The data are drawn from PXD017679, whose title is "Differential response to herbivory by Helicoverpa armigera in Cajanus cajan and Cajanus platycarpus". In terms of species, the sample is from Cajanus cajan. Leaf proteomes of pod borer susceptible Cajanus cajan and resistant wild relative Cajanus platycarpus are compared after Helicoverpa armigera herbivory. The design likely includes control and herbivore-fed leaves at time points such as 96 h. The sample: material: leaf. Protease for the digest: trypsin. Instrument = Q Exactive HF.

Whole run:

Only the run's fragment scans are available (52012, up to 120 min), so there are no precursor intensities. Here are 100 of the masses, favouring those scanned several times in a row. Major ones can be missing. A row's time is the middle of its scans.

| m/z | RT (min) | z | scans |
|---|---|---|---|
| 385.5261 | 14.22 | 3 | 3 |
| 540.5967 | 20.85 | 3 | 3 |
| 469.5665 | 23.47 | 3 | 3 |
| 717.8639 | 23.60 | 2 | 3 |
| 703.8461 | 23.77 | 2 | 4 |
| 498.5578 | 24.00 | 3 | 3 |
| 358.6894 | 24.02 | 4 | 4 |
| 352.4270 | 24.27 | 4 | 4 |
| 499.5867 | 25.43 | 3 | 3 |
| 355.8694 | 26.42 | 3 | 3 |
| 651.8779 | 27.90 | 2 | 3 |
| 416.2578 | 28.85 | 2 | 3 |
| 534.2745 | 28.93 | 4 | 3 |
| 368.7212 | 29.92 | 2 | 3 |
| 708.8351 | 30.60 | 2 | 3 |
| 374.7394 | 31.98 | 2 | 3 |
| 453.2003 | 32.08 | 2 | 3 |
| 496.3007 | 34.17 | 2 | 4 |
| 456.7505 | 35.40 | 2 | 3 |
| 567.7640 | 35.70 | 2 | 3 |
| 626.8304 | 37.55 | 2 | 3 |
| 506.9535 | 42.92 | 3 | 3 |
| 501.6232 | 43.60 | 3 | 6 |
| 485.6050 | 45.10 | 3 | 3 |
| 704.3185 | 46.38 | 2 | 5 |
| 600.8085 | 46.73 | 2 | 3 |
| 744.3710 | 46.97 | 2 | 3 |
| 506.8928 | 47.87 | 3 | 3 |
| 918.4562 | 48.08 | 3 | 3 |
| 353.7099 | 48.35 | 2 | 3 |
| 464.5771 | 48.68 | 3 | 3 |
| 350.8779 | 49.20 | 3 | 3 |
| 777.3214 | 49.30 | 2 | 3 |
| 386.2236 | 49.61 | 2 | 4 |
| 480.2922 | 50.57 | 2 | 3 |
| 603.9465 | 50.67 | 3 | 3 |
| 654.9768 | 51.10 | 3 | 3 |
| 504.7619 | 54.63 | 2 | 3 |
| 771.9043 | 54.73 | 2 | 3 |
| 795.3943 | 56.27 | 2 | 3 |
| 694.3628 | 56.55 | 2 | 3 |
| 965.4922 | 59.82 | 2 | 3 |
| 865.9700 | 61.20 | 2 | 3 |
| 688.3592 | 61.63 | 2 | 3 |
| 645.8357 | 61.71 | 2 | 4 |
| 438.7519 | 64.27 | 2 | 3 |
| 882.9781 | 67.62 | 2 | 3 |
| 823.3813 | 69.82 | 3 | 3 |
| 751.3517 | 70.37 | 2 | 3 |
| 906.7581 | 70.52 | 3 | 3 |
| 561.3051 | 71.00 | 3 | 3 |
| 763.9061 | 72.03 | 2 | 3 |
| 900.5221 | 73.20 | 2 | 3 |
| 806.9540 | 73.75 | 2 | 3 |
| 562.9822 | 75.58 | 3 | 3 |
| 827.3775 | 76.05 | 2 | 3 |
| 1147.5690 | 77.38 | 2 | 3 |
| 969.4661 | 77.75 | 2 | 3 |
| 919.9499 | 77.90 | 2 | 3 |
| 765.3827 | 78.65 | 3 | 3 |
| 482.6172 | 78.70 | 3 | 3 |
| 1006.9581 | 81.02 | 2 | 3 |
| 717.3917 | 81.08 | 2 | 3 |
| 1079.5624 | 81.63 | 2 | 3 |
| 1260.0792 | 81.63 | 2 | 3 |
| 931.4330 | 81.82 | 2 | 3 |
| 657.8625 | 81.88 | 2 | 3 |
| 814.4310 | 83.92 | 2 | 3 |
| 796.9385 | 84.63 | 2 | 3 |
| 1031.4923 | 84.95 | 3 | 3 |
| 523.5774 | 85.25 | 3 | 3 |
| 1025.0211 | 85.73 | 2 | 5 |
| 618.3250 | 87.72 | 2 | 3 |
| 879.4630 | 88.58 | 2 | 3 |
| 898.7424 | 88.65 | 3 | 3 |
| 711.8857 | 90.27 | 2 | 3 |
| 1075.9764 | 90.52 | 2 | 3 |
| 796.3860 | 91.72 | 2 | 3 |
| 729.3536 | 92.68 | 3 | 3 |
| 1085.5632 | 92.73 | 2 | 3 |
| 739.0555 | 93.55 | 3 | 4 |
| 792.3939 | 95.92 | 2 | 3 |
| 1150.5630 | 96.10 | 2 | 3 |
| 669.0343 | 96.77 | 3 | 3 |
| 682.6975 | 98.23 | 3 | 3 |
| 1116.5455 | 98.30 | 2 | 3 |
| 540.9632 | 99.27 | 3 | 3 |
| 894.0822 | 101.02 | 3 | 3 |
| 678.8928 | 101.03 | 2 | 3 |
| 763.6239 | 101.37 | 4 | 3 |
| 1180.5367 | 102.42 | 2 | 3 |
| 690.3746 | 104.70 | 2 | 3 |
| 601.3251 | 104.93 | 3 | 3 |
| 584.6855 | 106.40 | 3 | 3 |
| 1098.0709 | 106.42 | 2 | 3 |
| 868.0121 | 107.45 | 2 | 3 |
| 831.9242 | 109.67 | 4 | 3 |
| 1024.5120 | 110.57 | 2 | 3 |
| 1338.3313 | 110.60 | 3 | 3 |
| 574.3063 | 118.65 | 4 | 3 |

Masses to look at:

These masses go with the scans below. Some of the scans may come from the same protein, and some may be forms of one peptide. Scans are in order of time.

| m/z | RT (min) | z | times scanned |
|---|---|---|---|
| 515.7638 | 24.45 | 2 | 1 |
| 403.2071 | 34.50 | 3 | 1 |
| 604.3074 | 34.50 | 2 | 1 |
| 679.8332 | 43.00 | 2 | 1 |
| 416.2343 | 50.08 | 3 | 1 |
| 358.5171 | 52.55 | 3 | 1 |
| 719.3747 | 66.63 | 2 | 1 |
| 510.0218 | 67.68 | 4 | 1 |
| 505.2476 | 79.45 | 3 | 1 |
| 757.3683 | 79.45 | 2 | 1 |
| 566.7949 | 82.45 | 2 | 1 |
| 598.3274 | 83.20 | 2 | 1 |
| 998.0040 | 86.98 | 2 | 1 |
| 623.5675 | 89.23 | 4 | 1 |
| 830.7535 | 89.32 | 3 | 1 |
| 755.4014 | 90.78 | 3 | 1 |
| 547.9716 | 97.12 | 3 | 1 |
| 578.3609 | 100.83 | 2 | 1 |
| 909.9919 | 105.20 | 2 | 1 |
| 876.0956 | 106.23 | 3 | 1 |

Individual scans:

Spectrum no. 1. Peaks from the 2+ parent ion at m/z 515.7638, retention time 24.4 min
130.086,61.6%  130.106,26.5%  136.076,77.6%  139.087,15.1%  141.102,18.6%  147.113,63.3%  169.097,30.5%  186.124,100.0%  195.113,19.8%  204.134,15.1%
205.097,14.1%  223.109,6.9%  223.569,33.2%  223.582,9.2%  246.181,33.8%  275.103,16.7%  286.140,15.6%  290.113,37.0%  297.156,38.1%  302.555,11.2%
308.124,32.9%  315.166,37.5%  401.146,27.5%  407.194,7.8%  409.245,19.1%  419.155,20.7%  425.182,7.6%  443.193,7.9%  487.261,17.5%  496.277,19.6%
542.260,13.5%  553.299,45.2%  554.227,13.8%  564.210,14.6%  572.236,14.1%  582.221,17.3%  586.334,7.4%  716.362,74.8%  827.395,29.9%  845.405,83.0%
Labelled peaks:
y1: 147.113
y2: 246.181
y3: 409.245
y4: 496.277
y5: 553.299
y6: 716.362
y7: 845.405
b2: 186.124
b3: 315.166
y1-NH3: 130.086
y7-H2O: 827.395
b2-NH3: 169.097
b3-H2O: 297.156
int YGS-H2O: 290.113
int YGS: 308.124
int GSYV: 407.194
imm Y: 136.076
Best hit: GKEYGSYVK
Confidence: very high, 99%
From: Haloalkane dehalogenase 2 (KK1_034706, A0A151RMT1)

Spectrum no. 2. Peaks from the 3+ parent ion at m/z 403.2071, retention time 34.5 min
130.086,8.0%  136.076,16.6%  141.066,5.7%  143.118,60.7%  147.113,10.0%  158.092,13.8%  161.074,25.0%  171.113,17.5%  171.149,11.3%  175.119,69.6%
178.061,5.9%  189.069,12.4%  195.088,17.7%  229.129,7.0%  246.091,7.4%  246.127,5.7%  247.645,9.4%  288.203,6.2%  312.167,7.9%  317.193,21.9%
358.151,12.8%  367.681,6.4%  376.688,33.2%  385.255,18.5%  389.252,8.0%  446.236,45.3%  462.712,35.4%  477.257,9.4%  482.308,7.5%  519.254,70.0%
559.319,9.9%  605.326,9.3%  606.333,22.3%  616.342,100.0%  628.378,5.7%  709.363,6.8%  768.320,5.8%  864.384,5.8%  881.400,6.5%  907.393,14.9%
Labelled peaks:
y1: 175.119
y3++: 247.645
y4++: 312.167
y5++: 376.688
y7++: 462.712
y8++: 519.254
b2: 171.113
y1-NH3: 158.092
y3-NH3: 477.257
y5-H2O++: 367.681
y7-NH3: 907.393
a2: 143.118
imm Y: 136.076
Best hit: AVLGDEEYRR
Confidence: very high, 99%
From: Uncharacterized hydrolase YOR131C family (KK1_023164, A0A151T186)

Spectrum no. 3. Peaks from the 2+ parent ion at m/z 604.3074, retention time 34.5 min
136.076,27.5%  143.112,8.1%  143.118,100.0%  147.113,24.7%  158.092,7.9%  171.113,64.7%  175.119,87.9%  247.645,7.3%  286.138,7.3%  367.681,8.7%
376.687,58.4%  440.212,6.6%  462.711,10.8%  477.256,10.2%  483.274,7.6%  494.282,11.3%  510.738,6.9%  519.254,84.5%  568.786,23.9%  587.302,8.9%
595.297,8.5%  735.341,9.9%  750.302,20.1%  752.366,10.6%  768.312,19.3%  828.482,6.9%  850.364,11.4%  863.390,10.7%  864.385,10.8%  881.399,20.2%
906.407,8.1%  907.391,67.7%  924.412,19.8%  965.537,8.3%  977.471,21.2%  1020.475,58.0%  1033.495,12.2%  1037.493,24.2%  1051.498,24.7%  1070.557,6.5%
Same neutral mass as scan 2, in a different charge state and at about the same time. The peaks in common include scan 2's b2, y1, y5++, y7++ and y8++.
Labelled peaks:
y1: 175.119
y3: 494.282
y5: 752.366
y5++: 376.687
y7: 924.412
y7++: 462.711
y8: 1037.493
y8++: 519.254
y9++: 568.786
b2: 171.113
b9: 1033.495
y1-NH3: 158.092
y3-NH3: 477.256
y5-NH3: 735.341
y5-H2O++: 367.681
y6-NH3: 850.364
y7-H2O: 906.407
y7-NH3: 907.391
y8-NH3: 1020.475
y8-NH3++: 510.738
a2: 143.118
precursor-H2O++: 595.297
int LGD: 286.138
imm Y: 136.076
Best hit: AVLGDEEYRR
Confidence: very high, 99%
From: Uncharacterized hydrolase YOR131C family (KK1_023164, A0A151T186)

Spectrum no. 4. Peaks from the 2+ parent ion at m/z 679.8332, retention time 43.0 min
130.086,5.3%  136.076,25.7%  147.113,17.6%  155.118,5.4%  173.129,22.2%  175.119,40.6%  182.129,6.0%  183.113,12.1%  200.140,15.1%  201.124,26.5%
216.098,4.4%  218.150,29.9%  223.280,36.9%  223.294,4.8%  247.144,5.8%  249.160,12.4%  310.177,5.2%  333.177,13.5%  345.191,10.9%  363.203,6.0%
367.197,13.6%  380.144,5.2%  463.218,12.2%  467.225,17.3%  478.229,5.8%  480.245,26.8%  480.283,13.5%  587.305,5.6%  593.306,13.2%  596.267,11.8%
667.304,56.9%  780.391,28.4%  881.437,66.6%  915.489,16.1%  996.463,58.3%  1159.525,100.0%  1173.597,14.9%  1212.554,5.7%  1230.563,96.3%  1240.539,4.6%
Labelled peaks:
y1: 175.119
y3: 467.225
y4: 596.267
y5: 667.304
y6: 780.391
y7: 881.437
y8: 996.463
y9: 1159.525
y10: 1230.563
b2: 200.140
b3: 363.203
b4: 478.229
y10-H2O: 1212.554
b2-H2O: 182.129
b2-NH3: 183.113
b3-H2O: 345.191
int YDT: 380.144
imm Y: 136.076
Best hit: KAYDTIAEYER
Confidence: very high, 99%
From: Uncharacterized hydrolase YOR131C family (KK1_023164, A0A151T186)

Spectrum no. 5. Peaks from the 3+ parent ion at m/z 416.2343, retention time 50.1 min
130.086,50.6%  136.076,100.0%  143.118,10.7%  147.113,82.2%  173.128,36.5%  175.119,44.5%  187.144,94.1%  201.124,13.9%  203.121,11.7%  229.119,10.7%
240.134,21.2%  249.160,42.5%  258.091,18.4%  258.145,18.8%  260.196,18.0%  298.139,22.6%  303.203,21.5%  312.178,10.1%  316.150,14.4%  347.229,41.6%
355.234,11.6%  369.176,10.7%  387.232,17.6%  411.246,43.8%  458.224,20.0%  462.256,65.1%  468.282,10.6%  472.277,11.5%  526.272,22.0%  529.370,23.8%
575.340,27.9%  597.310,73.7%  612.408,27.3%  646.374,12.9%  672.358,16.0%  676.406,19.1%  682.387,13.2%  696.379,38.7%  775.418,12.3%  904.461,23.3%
Labelled peaks:
y1: 147.113
y2: 260.196
y3: 347.229
y4: 462.256
y5: 575.340
y6: 646.374
y7: 775.418
y8: 904.461
b4: 472.277
b6: 672.358
y1-NH3: 130.086
a2: 187.144
int LDS-H2O: 298.139
int LDS: 316.150
int KEEA: 458.224
Best hit: TIKEEALDSLK
Confidence: very high, 99%
From: Uncharacterized protein (KK1_039936, A0A151R8G4)

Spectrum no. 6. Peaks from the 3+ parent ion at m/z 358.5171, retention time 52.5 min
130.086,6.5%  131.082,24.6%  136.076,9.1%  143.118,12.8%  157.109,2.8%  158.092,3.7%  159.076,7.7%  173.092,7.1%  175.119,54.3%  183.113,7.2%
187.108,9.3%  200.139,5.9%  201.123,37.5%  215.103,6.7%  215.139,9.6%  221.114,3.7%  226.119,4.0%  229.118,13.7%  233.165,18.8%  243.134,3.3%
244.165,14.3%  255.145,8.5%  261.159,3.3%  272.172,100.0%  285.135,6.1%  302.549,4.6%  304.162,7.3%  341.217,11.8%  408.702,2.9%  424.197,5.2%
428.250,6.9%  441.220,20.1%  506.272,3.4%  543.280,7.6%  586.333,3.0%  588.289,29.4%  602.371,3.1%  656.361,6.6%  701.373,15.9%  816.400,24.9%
Labelled peaks:
y1: 175.119
y2: 304.162
y3: 441.220
y3++: 221.114
y4: 588.289
y5: 701.373
y6: 816.400
y6++: 408.702
b2: 159.076
y1-H2O: 157.109
y1-NH3: 158.092
y3-NH3: 424.197
a2: 131.082
Best hit: SAVDLFHER
Confidence: very high, 99%
From: Uncharacterized hydrolase YOR131C family (KK1_023164, A0A151T186)

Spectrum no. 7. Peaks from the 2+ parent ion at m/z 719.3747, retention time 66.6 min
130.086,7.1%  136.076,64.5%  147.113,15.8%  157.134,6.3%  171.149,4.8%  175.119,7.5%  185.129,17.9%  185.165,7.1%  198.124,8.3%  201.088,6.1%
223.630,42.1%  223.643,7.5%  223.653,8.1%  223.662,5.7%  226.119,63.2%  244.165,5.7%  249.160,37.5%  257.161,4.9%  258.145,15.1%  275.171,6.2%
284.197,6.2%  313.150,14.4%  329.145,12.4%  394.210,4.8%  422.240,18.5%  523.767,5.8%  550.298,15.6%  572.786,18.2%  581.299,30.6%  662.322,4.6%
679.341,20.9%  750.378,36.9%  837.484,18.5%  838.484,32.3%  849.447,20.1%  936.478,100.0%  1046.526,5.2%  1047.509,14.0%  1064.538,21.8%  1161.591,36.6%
Labelled peaks:
y1: 147.113
y2: 275.171
y3: 422.240
y4: 550.298
y5: 679.341
y6: 750.378
y7: 849.447
y8: 936.478
y9: 1064.538
y10: 1161.591
y10++: 581.299
y1-NH3: 130.086
y2-H2O: 257.161
y2-NH3: 258.145
y9-H2O: 1046.526
y9-NH3: 1047.509
y9-H2O++: 523.767
y10-NH3++: 572.786
a2: 249.160
int PQ-CO: 198.124
int AE: 201.088
int PQ: 226.119
int PQS: 313.150
int AEQ: 329.145
imm Y: 136.076
Best hit: YLPQSVAEQFQK
Confidence: very high, 99%
From: Haloalkane dehalogenase 2 (KK1_034706, A0A151RMT1)

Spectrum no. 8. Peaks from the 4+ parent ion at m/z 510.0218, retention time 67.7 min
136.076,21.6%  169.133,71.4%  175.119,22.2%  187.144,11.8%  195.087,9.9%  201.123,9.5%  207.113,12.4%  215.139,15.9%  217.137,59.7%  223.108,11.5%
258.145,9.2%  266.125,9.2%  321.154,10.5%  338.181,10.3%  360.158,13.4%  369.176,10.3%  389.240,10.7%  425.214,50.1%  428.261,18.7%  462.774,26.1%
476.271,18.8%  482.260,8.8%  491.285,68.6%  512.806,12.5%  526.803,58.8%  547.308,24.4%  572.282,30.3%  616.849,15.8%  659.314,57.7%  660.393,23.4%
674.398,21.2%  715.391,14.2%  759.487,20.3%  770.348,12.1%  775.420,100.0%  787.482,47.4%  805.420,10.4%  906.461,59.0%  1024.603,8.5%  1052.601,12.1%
Labelled peaks:
y1: 175.119
y2: 338.181
y3: 425.214
y4: 572.282
y5: 659.314
b4: 428.261
b6: 674.398
b7: 787.482
b8++: 462.774
b9++: 491.285
b10: 1052.601
b10++: 526.803
y2-NH3: 321.154
y6-NH3: 770.348
b12-H2O++: 616.849
a7: 759.487
a10: 1024.603
int TI-CO: 187.144
int HG: 195.087
int TI: 215.139
int HGA: 266.125
imm Y: 136.076
Best hit: RGTIVFLHGAPTQSFSYR
Confidence: very high, 99%
From: Haloalkane dehalogenase 2 (KK1_034706, A0A151RMT1)

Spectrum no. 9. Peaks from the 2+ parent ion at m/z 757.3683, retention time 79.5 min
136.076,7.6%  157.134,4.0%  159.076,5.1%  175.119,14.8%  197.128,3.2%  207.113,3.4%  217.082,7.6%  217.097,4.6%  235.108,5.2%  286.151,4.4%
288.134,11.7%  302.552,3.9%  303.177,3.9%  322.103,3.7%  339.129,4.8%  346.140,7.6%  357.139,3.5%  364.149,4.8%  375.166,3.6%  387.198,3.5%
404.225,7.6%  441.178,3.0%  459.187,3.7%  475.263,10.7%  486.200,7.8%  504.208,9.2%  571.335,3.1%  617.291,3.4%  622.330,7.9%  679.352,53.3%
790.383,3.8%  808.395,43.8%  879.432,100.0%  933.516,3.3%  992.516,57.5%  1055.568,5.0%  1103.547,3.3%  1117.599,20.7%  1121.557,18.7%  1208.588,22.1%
Labelled peaks:
y1: 175.119
y2: 303.177
y3: 404.225
y4: 475.263
y5: 622.330
y6: 679.352
y7: 808.395
y8: 879.432
y9: 992.516
y10: 1121.557
y11: 1208.588
b2: 159.076
y2-NH3: 286.151
y3-NH3: 387.198
y7-H2O: 790.383
y10-H2O: 1103.547
b3-H2O: 288.134
b4-H2O: 375.166
b5-H2O: 504.208
b6-H2O: 617.291
int FS-CO: 207.113
int SE: 217.082
int FS-H2O: 217.097
int FS: 235.108
int FSE-H2O: 346.140
int FSE: 364.149
Best hit: GTFSEIAEGFATQR
Confidence: very high, 99%
From: Haloalkane dehalogenase 2 (KK1_034706, A0A151RMT1)

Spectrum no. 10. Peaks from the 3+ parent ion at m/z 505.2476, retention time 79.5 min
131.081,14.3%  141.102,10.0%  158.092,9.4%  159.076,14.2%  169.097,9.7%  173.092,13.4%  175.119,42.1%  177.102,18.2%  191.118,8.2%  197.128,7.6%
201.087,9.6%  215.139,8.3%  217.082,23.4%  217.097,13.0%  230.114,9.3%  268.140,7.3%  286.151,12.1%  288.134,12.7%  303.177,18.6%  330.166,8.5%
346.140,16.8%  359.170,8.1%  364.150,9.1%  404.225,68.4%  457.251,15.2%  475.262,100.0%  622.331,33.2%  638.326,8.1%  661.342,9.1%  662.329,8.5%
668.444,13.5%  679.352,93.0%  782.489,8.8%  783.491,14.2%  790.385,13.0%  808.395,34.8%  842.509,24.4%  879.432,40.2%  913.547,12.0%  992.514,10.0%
The same neutral mass as scan 9, at another charge and at about the same time. The peaks in common include scan 9's y2, y3, y4, y5, y6, y7, y8 and y9.
Labelled peaks:
y1: 175.119
y2: 303.177
y3: 404.225
y4: 475.262
y5: 622.331
y6: 679.352
y7: 808.395
y8: 879.432
y9: 992.514
b2: 159.076
y1-NH3: 158.092
y2-NH3: 286.151
y4-H2O: 457.251
y6-H2O: 661.342
y6-NH3: 662.329
y7-H2O: 790.385
b3-H2O: 288.134
a2: 131.081
int AT: 173.092
int AE: 201.087
int SE: 217.082
int TQ: 230.114
int SEI: 330.166
int FSE-H2O: 346.140
int FSE: 364.150
Best hit: GTFSEIAEGFATQR
Confidence: very high, 99%
From: Haloalkane dehalogenase 2 (KK1_034706, A0A151RMT1)

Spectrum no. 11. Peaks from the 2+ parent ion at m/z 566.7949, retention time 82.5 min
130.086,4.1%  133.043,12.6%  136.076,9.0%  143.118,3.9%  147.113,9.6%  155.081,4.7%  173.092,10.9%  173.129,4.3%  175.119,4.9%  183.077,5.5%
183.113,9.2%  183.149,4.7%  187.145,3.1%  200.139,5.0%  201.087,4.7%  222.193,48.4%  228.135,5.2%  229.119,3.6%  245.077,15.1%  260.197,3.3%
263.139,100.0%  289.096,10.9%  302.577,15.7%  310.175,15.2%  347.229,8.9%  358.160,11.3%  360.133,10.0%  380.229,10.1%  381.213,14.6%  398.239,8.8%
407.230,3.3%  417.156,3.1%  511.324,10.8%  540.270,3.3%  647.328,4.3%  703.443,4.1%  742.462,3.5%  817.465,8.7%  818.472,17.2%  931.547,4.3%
Labelled peaks: none
Best hit: unassigned

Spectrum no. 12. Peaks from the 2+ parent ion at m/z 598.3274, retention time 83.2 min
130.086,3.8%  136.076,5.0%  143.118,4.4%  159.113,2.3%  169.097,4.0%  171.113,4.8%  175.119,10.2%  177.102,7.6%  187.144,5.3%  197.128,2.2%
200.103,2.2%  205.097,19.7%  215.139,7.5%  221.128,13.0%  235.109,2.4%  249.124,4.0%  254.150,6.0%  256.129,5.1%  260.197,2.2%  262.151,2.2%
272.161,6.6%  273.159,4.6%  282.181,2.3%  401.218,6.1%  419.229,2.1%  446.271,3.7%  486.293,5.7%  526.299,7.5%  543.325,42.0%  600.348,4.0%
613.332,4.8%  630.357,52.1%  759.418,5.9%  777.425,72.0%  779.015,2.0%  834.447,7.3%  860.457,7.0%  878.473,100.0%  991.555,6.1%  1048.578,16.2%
Labelled peaks:
y1: 175.119
y2: 262.151
y4: 446.271
y5: 543.325
y6: 630.357
y7: 777.425
y8: 878.473
y9: 991.555
y10: 1048.578
b2: 205.097
b4: 419.229
y5-NH3: 526.299
y6-NH3: 613.332
y7-H2O: 759.418
y8-H2O: 860.457
b4-H2O: 401.218
a2: 177.102
int GI-CO: 143.118
int PA: 169.097
int GI: 171.113
int IT-CO: 187.144
int IT-H2O: 197.128
int IT: 215.139
int TF-CO: 221.128
int FS: 235.109
int TF: 249.124
int GIT-H2O: 254.150
int SPA: 256.129
int GIT: 272.161
int PAL: 282.181
Best hit: FGITFSPALSR
Confidence: very high, 99%
From: Uncharacterized hydrolase YOR131C family (KK1_023164, A0A151T186)

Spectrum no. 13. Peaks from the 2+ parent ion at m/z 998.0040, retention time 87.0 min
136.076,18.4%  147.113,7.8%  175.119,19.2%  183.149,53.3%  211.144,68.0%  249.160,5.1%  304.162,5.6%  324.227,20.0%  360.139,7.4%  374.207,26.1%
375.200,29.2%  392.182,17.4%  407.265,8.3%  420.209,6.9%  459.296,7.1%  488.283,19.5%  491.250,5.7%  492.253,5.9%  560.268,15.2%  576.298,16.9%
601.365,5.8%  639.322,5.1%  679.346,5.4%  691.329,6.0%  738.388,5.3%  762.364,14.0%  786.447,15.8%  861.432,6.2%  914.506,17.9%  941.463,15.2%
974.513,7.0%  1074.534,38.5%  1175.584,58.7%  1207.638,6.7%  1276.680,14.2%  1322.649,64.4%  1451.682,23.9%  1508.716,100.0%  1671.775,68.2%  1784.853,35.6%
Labelled peaks:
y1: 175.119
y2: 304.162
y3: 375.200
y4: 488.283
y5: 601.365
y7: 786.447
y8: 914.506
y9: 1074.534
y10: 1175.584
y11: 1322.649
y12: 1451.682
y13: 1508.716
y14: 1671.775
y15: 1784.853
y16++: 941.463
b2: 211.144
b3: 324.227
a2: 183.149
int PLY: 374.207
int PLYGE: 560.268
imm Y: 136.076
Best hit: IPLYGEFTC[+57.0215]QNAIIAER
Confidence: very high, 99%
From: Haloalkane dehalogenase 2 (KK1_034706, A0A151RMT1)

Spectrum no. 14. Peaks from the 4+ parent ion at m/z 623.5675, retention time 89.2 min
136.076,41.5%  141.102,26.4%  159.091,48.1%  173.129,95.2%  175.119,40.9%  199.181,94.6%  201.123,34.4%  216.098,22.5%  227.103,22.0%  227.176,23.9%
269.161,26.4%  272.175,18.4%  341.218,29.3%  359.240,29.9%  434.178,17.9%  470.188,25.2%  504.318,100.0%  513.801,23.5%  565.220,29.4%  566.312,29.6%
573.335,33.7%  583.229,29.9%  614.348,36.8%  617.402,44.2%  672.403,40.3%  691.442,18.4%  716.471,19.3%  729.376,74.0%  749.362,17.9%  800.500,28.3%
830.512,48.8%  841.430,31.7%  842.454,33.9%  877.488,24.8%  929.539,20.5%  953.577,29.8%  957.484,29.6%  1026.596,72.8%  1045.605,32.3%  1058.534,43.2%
Labelled peaks:
y1: 175.119
y3: 359.240
y5: 573.335
y6: 672.403
y7: 800.500
y8: 929.539
y9: 1026.596
y9++: 513.801
y14++: 841.430
b2: 227.176
a2: 199.181
int PQED: 470.188
imm W: 159.091
Best hit: LIEGAGHMPQEDWPEKVVDALR selected as M+1
Confidence: high, 90%
From: Haloalkane dehalogenase 2 (KK1_034706, A0A151RMT1)

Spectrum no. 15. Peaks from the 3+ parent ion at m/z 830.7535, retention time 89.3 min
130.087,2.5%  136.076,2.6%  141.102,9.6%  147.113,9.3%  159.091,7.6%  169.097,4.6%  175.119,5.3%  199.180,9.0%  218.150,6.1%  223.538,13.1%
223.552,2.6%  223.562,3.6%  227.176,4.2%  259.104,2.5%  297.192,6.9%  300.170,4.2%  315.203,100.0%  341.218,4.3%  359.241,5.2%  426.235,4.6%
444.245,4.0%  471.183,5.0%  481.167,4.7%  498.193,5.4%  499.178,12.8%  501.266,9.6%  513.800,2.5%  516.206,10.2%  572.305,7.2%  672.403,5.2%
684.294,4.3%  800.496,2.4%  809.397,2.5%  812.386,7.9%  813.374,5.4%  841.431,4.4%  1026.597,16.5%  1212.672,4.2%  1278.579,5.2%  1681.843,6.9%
Labelled peaks:
y1: 175.119
y3: 359.241
y6: 672.403
y7: 800.496
y9: 1026.597
y9++: 513.800
y10: 1212.672
y14: 1681.843
y14++: 841.431
b2: 227.176
b8: 809.397
b12: 1278.579
a2: 199.180
imm W: 159.091
Best hit: LIEGAGHMPQEDWPEKVVDALR
Confidence: high, 90%
From: Haloalkane dehalogenase 2 (KK1_034706, A0A151RMT1)

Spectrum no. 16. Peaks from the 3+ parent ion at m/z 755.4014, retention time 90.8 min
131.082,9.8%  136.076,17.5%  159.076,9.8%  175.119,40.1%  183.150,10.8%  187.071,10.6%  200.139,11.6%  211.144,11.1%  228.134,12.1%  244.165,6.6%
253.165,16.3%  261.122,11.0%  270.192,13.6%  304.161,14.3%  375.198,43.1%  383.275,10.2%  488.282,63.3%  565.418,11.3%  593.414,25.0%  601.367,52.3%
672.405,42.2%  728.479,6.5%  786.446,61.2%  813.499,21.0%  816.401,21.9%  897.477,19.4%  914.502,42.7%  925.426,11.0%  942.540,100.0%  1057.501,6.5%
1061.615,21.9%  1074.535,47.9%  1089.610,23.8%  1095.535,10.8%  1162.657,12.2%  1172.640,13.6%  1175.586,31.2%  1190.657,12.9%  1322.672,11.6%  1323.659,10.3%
Against scan 13, the neutral mass is about 269.19 Da heavier. Shared peaks include scan 13's y2, y3, y4, y5, y7, y8, y9 and y10. Moved by the same mass: that scan's b3 to 593.414 (b5 here).
Labelled peaks:
y1: 175.119
y2: 304.161
y3: 375.198
y4: 488.282
y5: 601.367
y6: 672.405
y7: 786.446
y8: 914.502
y9: 1074.535
y10: 1175.586
b2: 270.192
b3: 383.275
b5: 593.414
b7: 813.499
b8: 942.540
b9: 1089.610
b10: 1190.657
y8-NH3: 897.477
y9-NH3: 1057.501
b2-NH3: 253.165
b10-H2O: 1172.640
a5: 565.418
a9: 1061.615
a10: 1162.657
int GE-CO: 159.076
int IP-CO: 183.150
int GE: 187.071
int IP: 211.144
imm Y: 136.076
Best hit: LRIPLYGEFTC[+57.0215]QNAIIAER
Confidence: very high, 99%
From: Haloalkane dehalogenase 2 (KK1_034706, A0A151RMT1)

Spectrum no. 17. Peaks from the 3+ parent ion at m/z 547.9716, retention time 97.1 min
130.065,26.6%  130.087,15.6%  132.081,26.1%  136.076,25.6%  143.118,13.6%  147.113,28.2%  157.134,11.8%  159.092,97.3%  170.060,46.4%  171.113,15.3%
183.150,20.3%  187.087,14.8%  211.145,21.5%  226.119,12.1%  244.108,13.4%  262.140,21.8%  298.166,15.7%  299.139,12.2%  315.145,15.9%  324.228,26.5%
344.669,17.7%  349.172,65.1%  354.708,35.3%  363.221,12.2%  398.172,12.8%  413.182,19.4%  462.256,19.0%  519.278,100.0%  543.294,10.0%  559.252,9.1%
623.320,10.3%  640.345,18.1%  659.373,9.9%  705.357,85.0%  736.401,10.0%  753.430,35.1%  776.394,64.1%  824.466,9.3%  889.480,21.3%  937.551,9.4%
Labelled peaks:
y1: 147.113
y2: 262.140
y3: 349.172
y4: 462.256
y5: 519.278
y6: 705.357
y7: 776.394
y8: 889.480
b5: 640.345
b6: 753.430
b8: 937.551
y1-NH3: 130.087
y6-NH3++: 344.669
b3-NH3: 413.182
b5-NH3: 623.320
b6-NH3: 736.401
int GL-CO: 143.118
int GL: 171.113
int PI-CO: 183.150
int PI: 211.145
int WG: 244.108
int AWG: 315.145
int PIL: 324.228
imm W: 159.092
Best hit: WDKPILLAWGLSDK
Confidence: very high, 99%
From: Haloalkane dehalogenase 2 (KK1_034706, A0A151RMT1)

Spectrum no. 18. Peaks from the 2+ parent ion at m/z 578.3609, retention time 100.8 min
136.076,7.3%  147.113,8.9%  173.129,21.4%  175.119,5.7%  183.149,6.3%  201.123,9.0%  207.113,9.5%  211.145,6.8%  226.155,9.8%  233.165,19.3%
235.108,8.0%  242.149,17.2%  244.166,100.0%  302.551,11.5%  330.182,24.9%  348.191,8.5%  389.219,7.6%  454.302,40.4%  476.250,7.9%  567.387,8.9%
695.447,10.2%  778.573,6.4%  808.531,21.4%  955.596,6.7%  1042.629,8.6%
Labelled peaks:
y1: 147.113
y2: 244.166
y4: 454.302
y5: 567.387
y6: 695.447
y7: 808.531
y8: 955.596
y9: 1042.629
b2: 201.123
b3: 348.191
y2-H2O: 226.155
b3-H2O: 330.182
a2: 173.129
int IP-CO: 183.149
int SF-CO: 207.113
int IP: 211.145
int SF: 235.108
int LQ: 242.149
int FLQ: 389.219
int SFLQ: 476.250
Best hit: ISFLQIPIPK
Confidence: very high, 99%
From: O-acyltransferase WSD1 (KK1_033943, A0A151RPT2)

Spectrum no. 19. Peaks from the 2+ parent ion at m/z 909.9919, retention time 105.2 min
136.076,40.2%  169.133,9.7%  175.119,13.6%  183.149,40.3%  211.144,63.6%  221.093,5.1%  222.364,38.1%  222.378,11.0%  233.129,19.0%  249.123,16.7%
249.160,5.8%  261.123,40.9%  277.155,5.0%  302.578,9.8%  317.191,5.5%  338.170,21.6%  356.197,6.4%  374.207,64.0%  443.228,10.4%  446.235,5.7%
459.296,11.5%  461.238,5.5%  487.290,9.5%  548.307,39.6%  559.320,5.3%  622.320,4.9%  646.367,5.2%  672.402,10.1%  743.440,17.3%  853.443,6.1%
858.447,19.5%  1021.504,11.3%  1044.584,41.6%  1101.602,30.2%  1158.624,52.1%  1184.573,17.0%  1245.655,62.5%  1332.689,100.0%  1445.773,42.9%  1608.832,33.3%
Labelled peaks:
y1: 175.119
y3: 317.191
y4: 446.235
y5: 559.320
y6: 672.402
y7: 743.440
y10: 1044.584
y11: 1101.602
y12: 1158.624
y13: 1245.655
y14: 1332.689
y15: 1445.773
y16: 1608.832
y17++: 853.443
b2: 211.144
b3: 374.207
b4: 487.290
b3-H2O: 356.197
a2: 183.149
a4: 459.296
int PY-CO: 233.129
int YL-CO: 249.160
int PY: 261.123
int YL: 277.155
int PYLS: 461.238
imm Y: 136.076
Best hit: LPYLSSGGPGFALLEAAR
Confidence: very high, 99%
From: Haloalkane dehalogenase 2 (KK1_034706, A0A151RMT1)
Probably mixed in: VWPGPVYYPDFLNPR [z=2] - y5 646.367, y7 858.447, y8 1021.504, y9 1184.573

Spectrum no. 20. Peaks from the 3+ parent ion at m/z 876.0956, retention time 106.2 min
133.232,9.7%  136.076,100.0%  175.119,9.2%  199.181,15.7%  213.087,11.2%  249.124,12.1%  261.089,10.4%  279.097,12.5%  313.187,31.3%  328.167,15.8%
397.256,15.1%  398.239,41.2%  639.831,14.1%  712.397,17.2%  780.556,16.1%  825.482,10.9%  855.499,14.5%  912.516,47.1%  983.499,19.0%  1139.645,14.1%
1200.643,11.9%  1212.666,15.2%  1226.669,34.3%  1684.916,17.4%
Labelled peaks:
y3: 397.256
y5++: 313.187
y6: 712.397
y7: 825.482
y8: 912.516
y10: 1139.645
y11: 1226.669
y15: 1684.916
int FT: 249.124
imm Y: 136.076
Best hit: SGYEGTESMPFTLSNISLSLDHIK
Confidence: high, 90%
From: O-acyltransferase WSD1 (KK1_033943, A0A151RPT2)

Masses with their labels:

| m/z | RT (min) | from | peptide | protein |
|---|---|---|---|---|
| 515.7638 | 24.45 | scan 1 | GKEYGSYVK | Haloalkane dehalogenase 2 (A0A151RMT1) |
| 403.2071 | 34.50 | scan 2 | AVLGDEEYRR | Uncharacterized hydrolase YOR131C family (A0A151T186) |
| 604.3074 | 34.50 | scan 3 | AVLGDEEYRR | Uncharacterized hydrolase YOR131C family (A0A151T186) |
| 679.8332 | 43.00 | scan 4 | KAYDTIAEYER | Uncharacterized hydrolase YOR131C family (A0A151T186) |
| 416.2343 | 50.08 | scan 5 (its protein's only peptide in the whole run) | TIKEEALDSLK | Uncharacterized protein (A0A151R8G4) (rests on one peptide) |
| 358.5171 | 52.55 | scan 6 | SAVDLFHER | Uncharacterized hydrolase YOR131C family (A0A151T186) |
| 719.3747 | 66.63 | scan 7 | YLPQSVAEQFQK | Haloalkane dehalogenase 2 (A0A151RMT1) |
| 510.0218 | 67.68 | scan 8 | RGTIVFLHGAPTQSFSYR | Haloalkane dehalogenase 2 (A0A151RMT1) |
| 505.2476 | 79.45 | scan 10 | GTFSEIAEGFATQR | Haloalkane dehalogenase 2 (A0A151RMT1) |
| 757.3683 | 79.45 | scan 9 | GTFSEIAEGFATQR | Haloalkane dehalogenase 2 (A0A151RMT1) |
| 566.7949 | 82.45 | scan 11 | not assigned | - |
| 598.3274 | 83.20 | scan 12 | FGITFSPALSR | Uncharacterized hydrolase YOR131C family (A0A151T186) |
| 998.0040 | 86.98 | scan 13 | IPLYGEFTC[+57.0215]QNAIIAER | Haloalkane dehalogenase 2 (A0A151RMT1) |
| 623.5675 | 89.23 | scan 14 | LIEGAGHMPQEDWPEKVVDALR selected as M+1 | Haloalkane dehalogenase 2 (A0A151RMT1) |
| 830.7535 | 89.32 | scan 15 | LIEGAGHMPQEDWPEKVVDALR | Haloalkane dehalogenase 2 (A0A151RMT1) |
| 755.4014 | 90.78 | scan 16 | LRIPLYGEFTC[+57.0215]QNAIIAER | Haloalkane dehalogenase 2 (A0A151RMT1) |
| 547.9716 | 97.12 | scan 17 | WDKPILLAWGLSDK | Haloalkane dehalogenase 2 (A0A151RMT1) |
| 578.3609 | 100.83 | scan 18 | ISFLQIPIPK | O-acyltransferase WSD1 (A0A151RPT2) |
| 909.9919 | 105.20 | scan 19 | LPYLSSGGPGFALLEAAR | Haloalkane dehalogenase 2 (A0A151RMT1) |
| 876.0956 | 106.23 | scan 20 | SGYEGTESMPFTLSNISLSLDHIK | O-acyltransferase WSD1 (A0A151RPT2) |

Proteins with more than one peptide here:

- Scans 1, 7, 8, 9, 10, 13, 14, 15, 16, 17 and 19: 9 peptides of Haloalkane dehalogenase 2 (KK1_034706, A0A151RMT1). These scans cover residues 93-101, 119-136, 240-258, 278-295, 301-340 and 350-371 of its 374 residues.
- Scans 2, 3, 4, 6 and 12: 4 peptides of Uncharacterized hydrolase YOR131C family (KK1_023164, A0A151T186). These scans cover residues 56-65, 90-100 and 135-154 of its 244 residues.
- Scans 18 and 20: 2 peptides of O-acyltransferase WSD1 (KK1_033943, A0A151RPT2). These scans cover residues 222-245 and 316-325 of its 471 residues.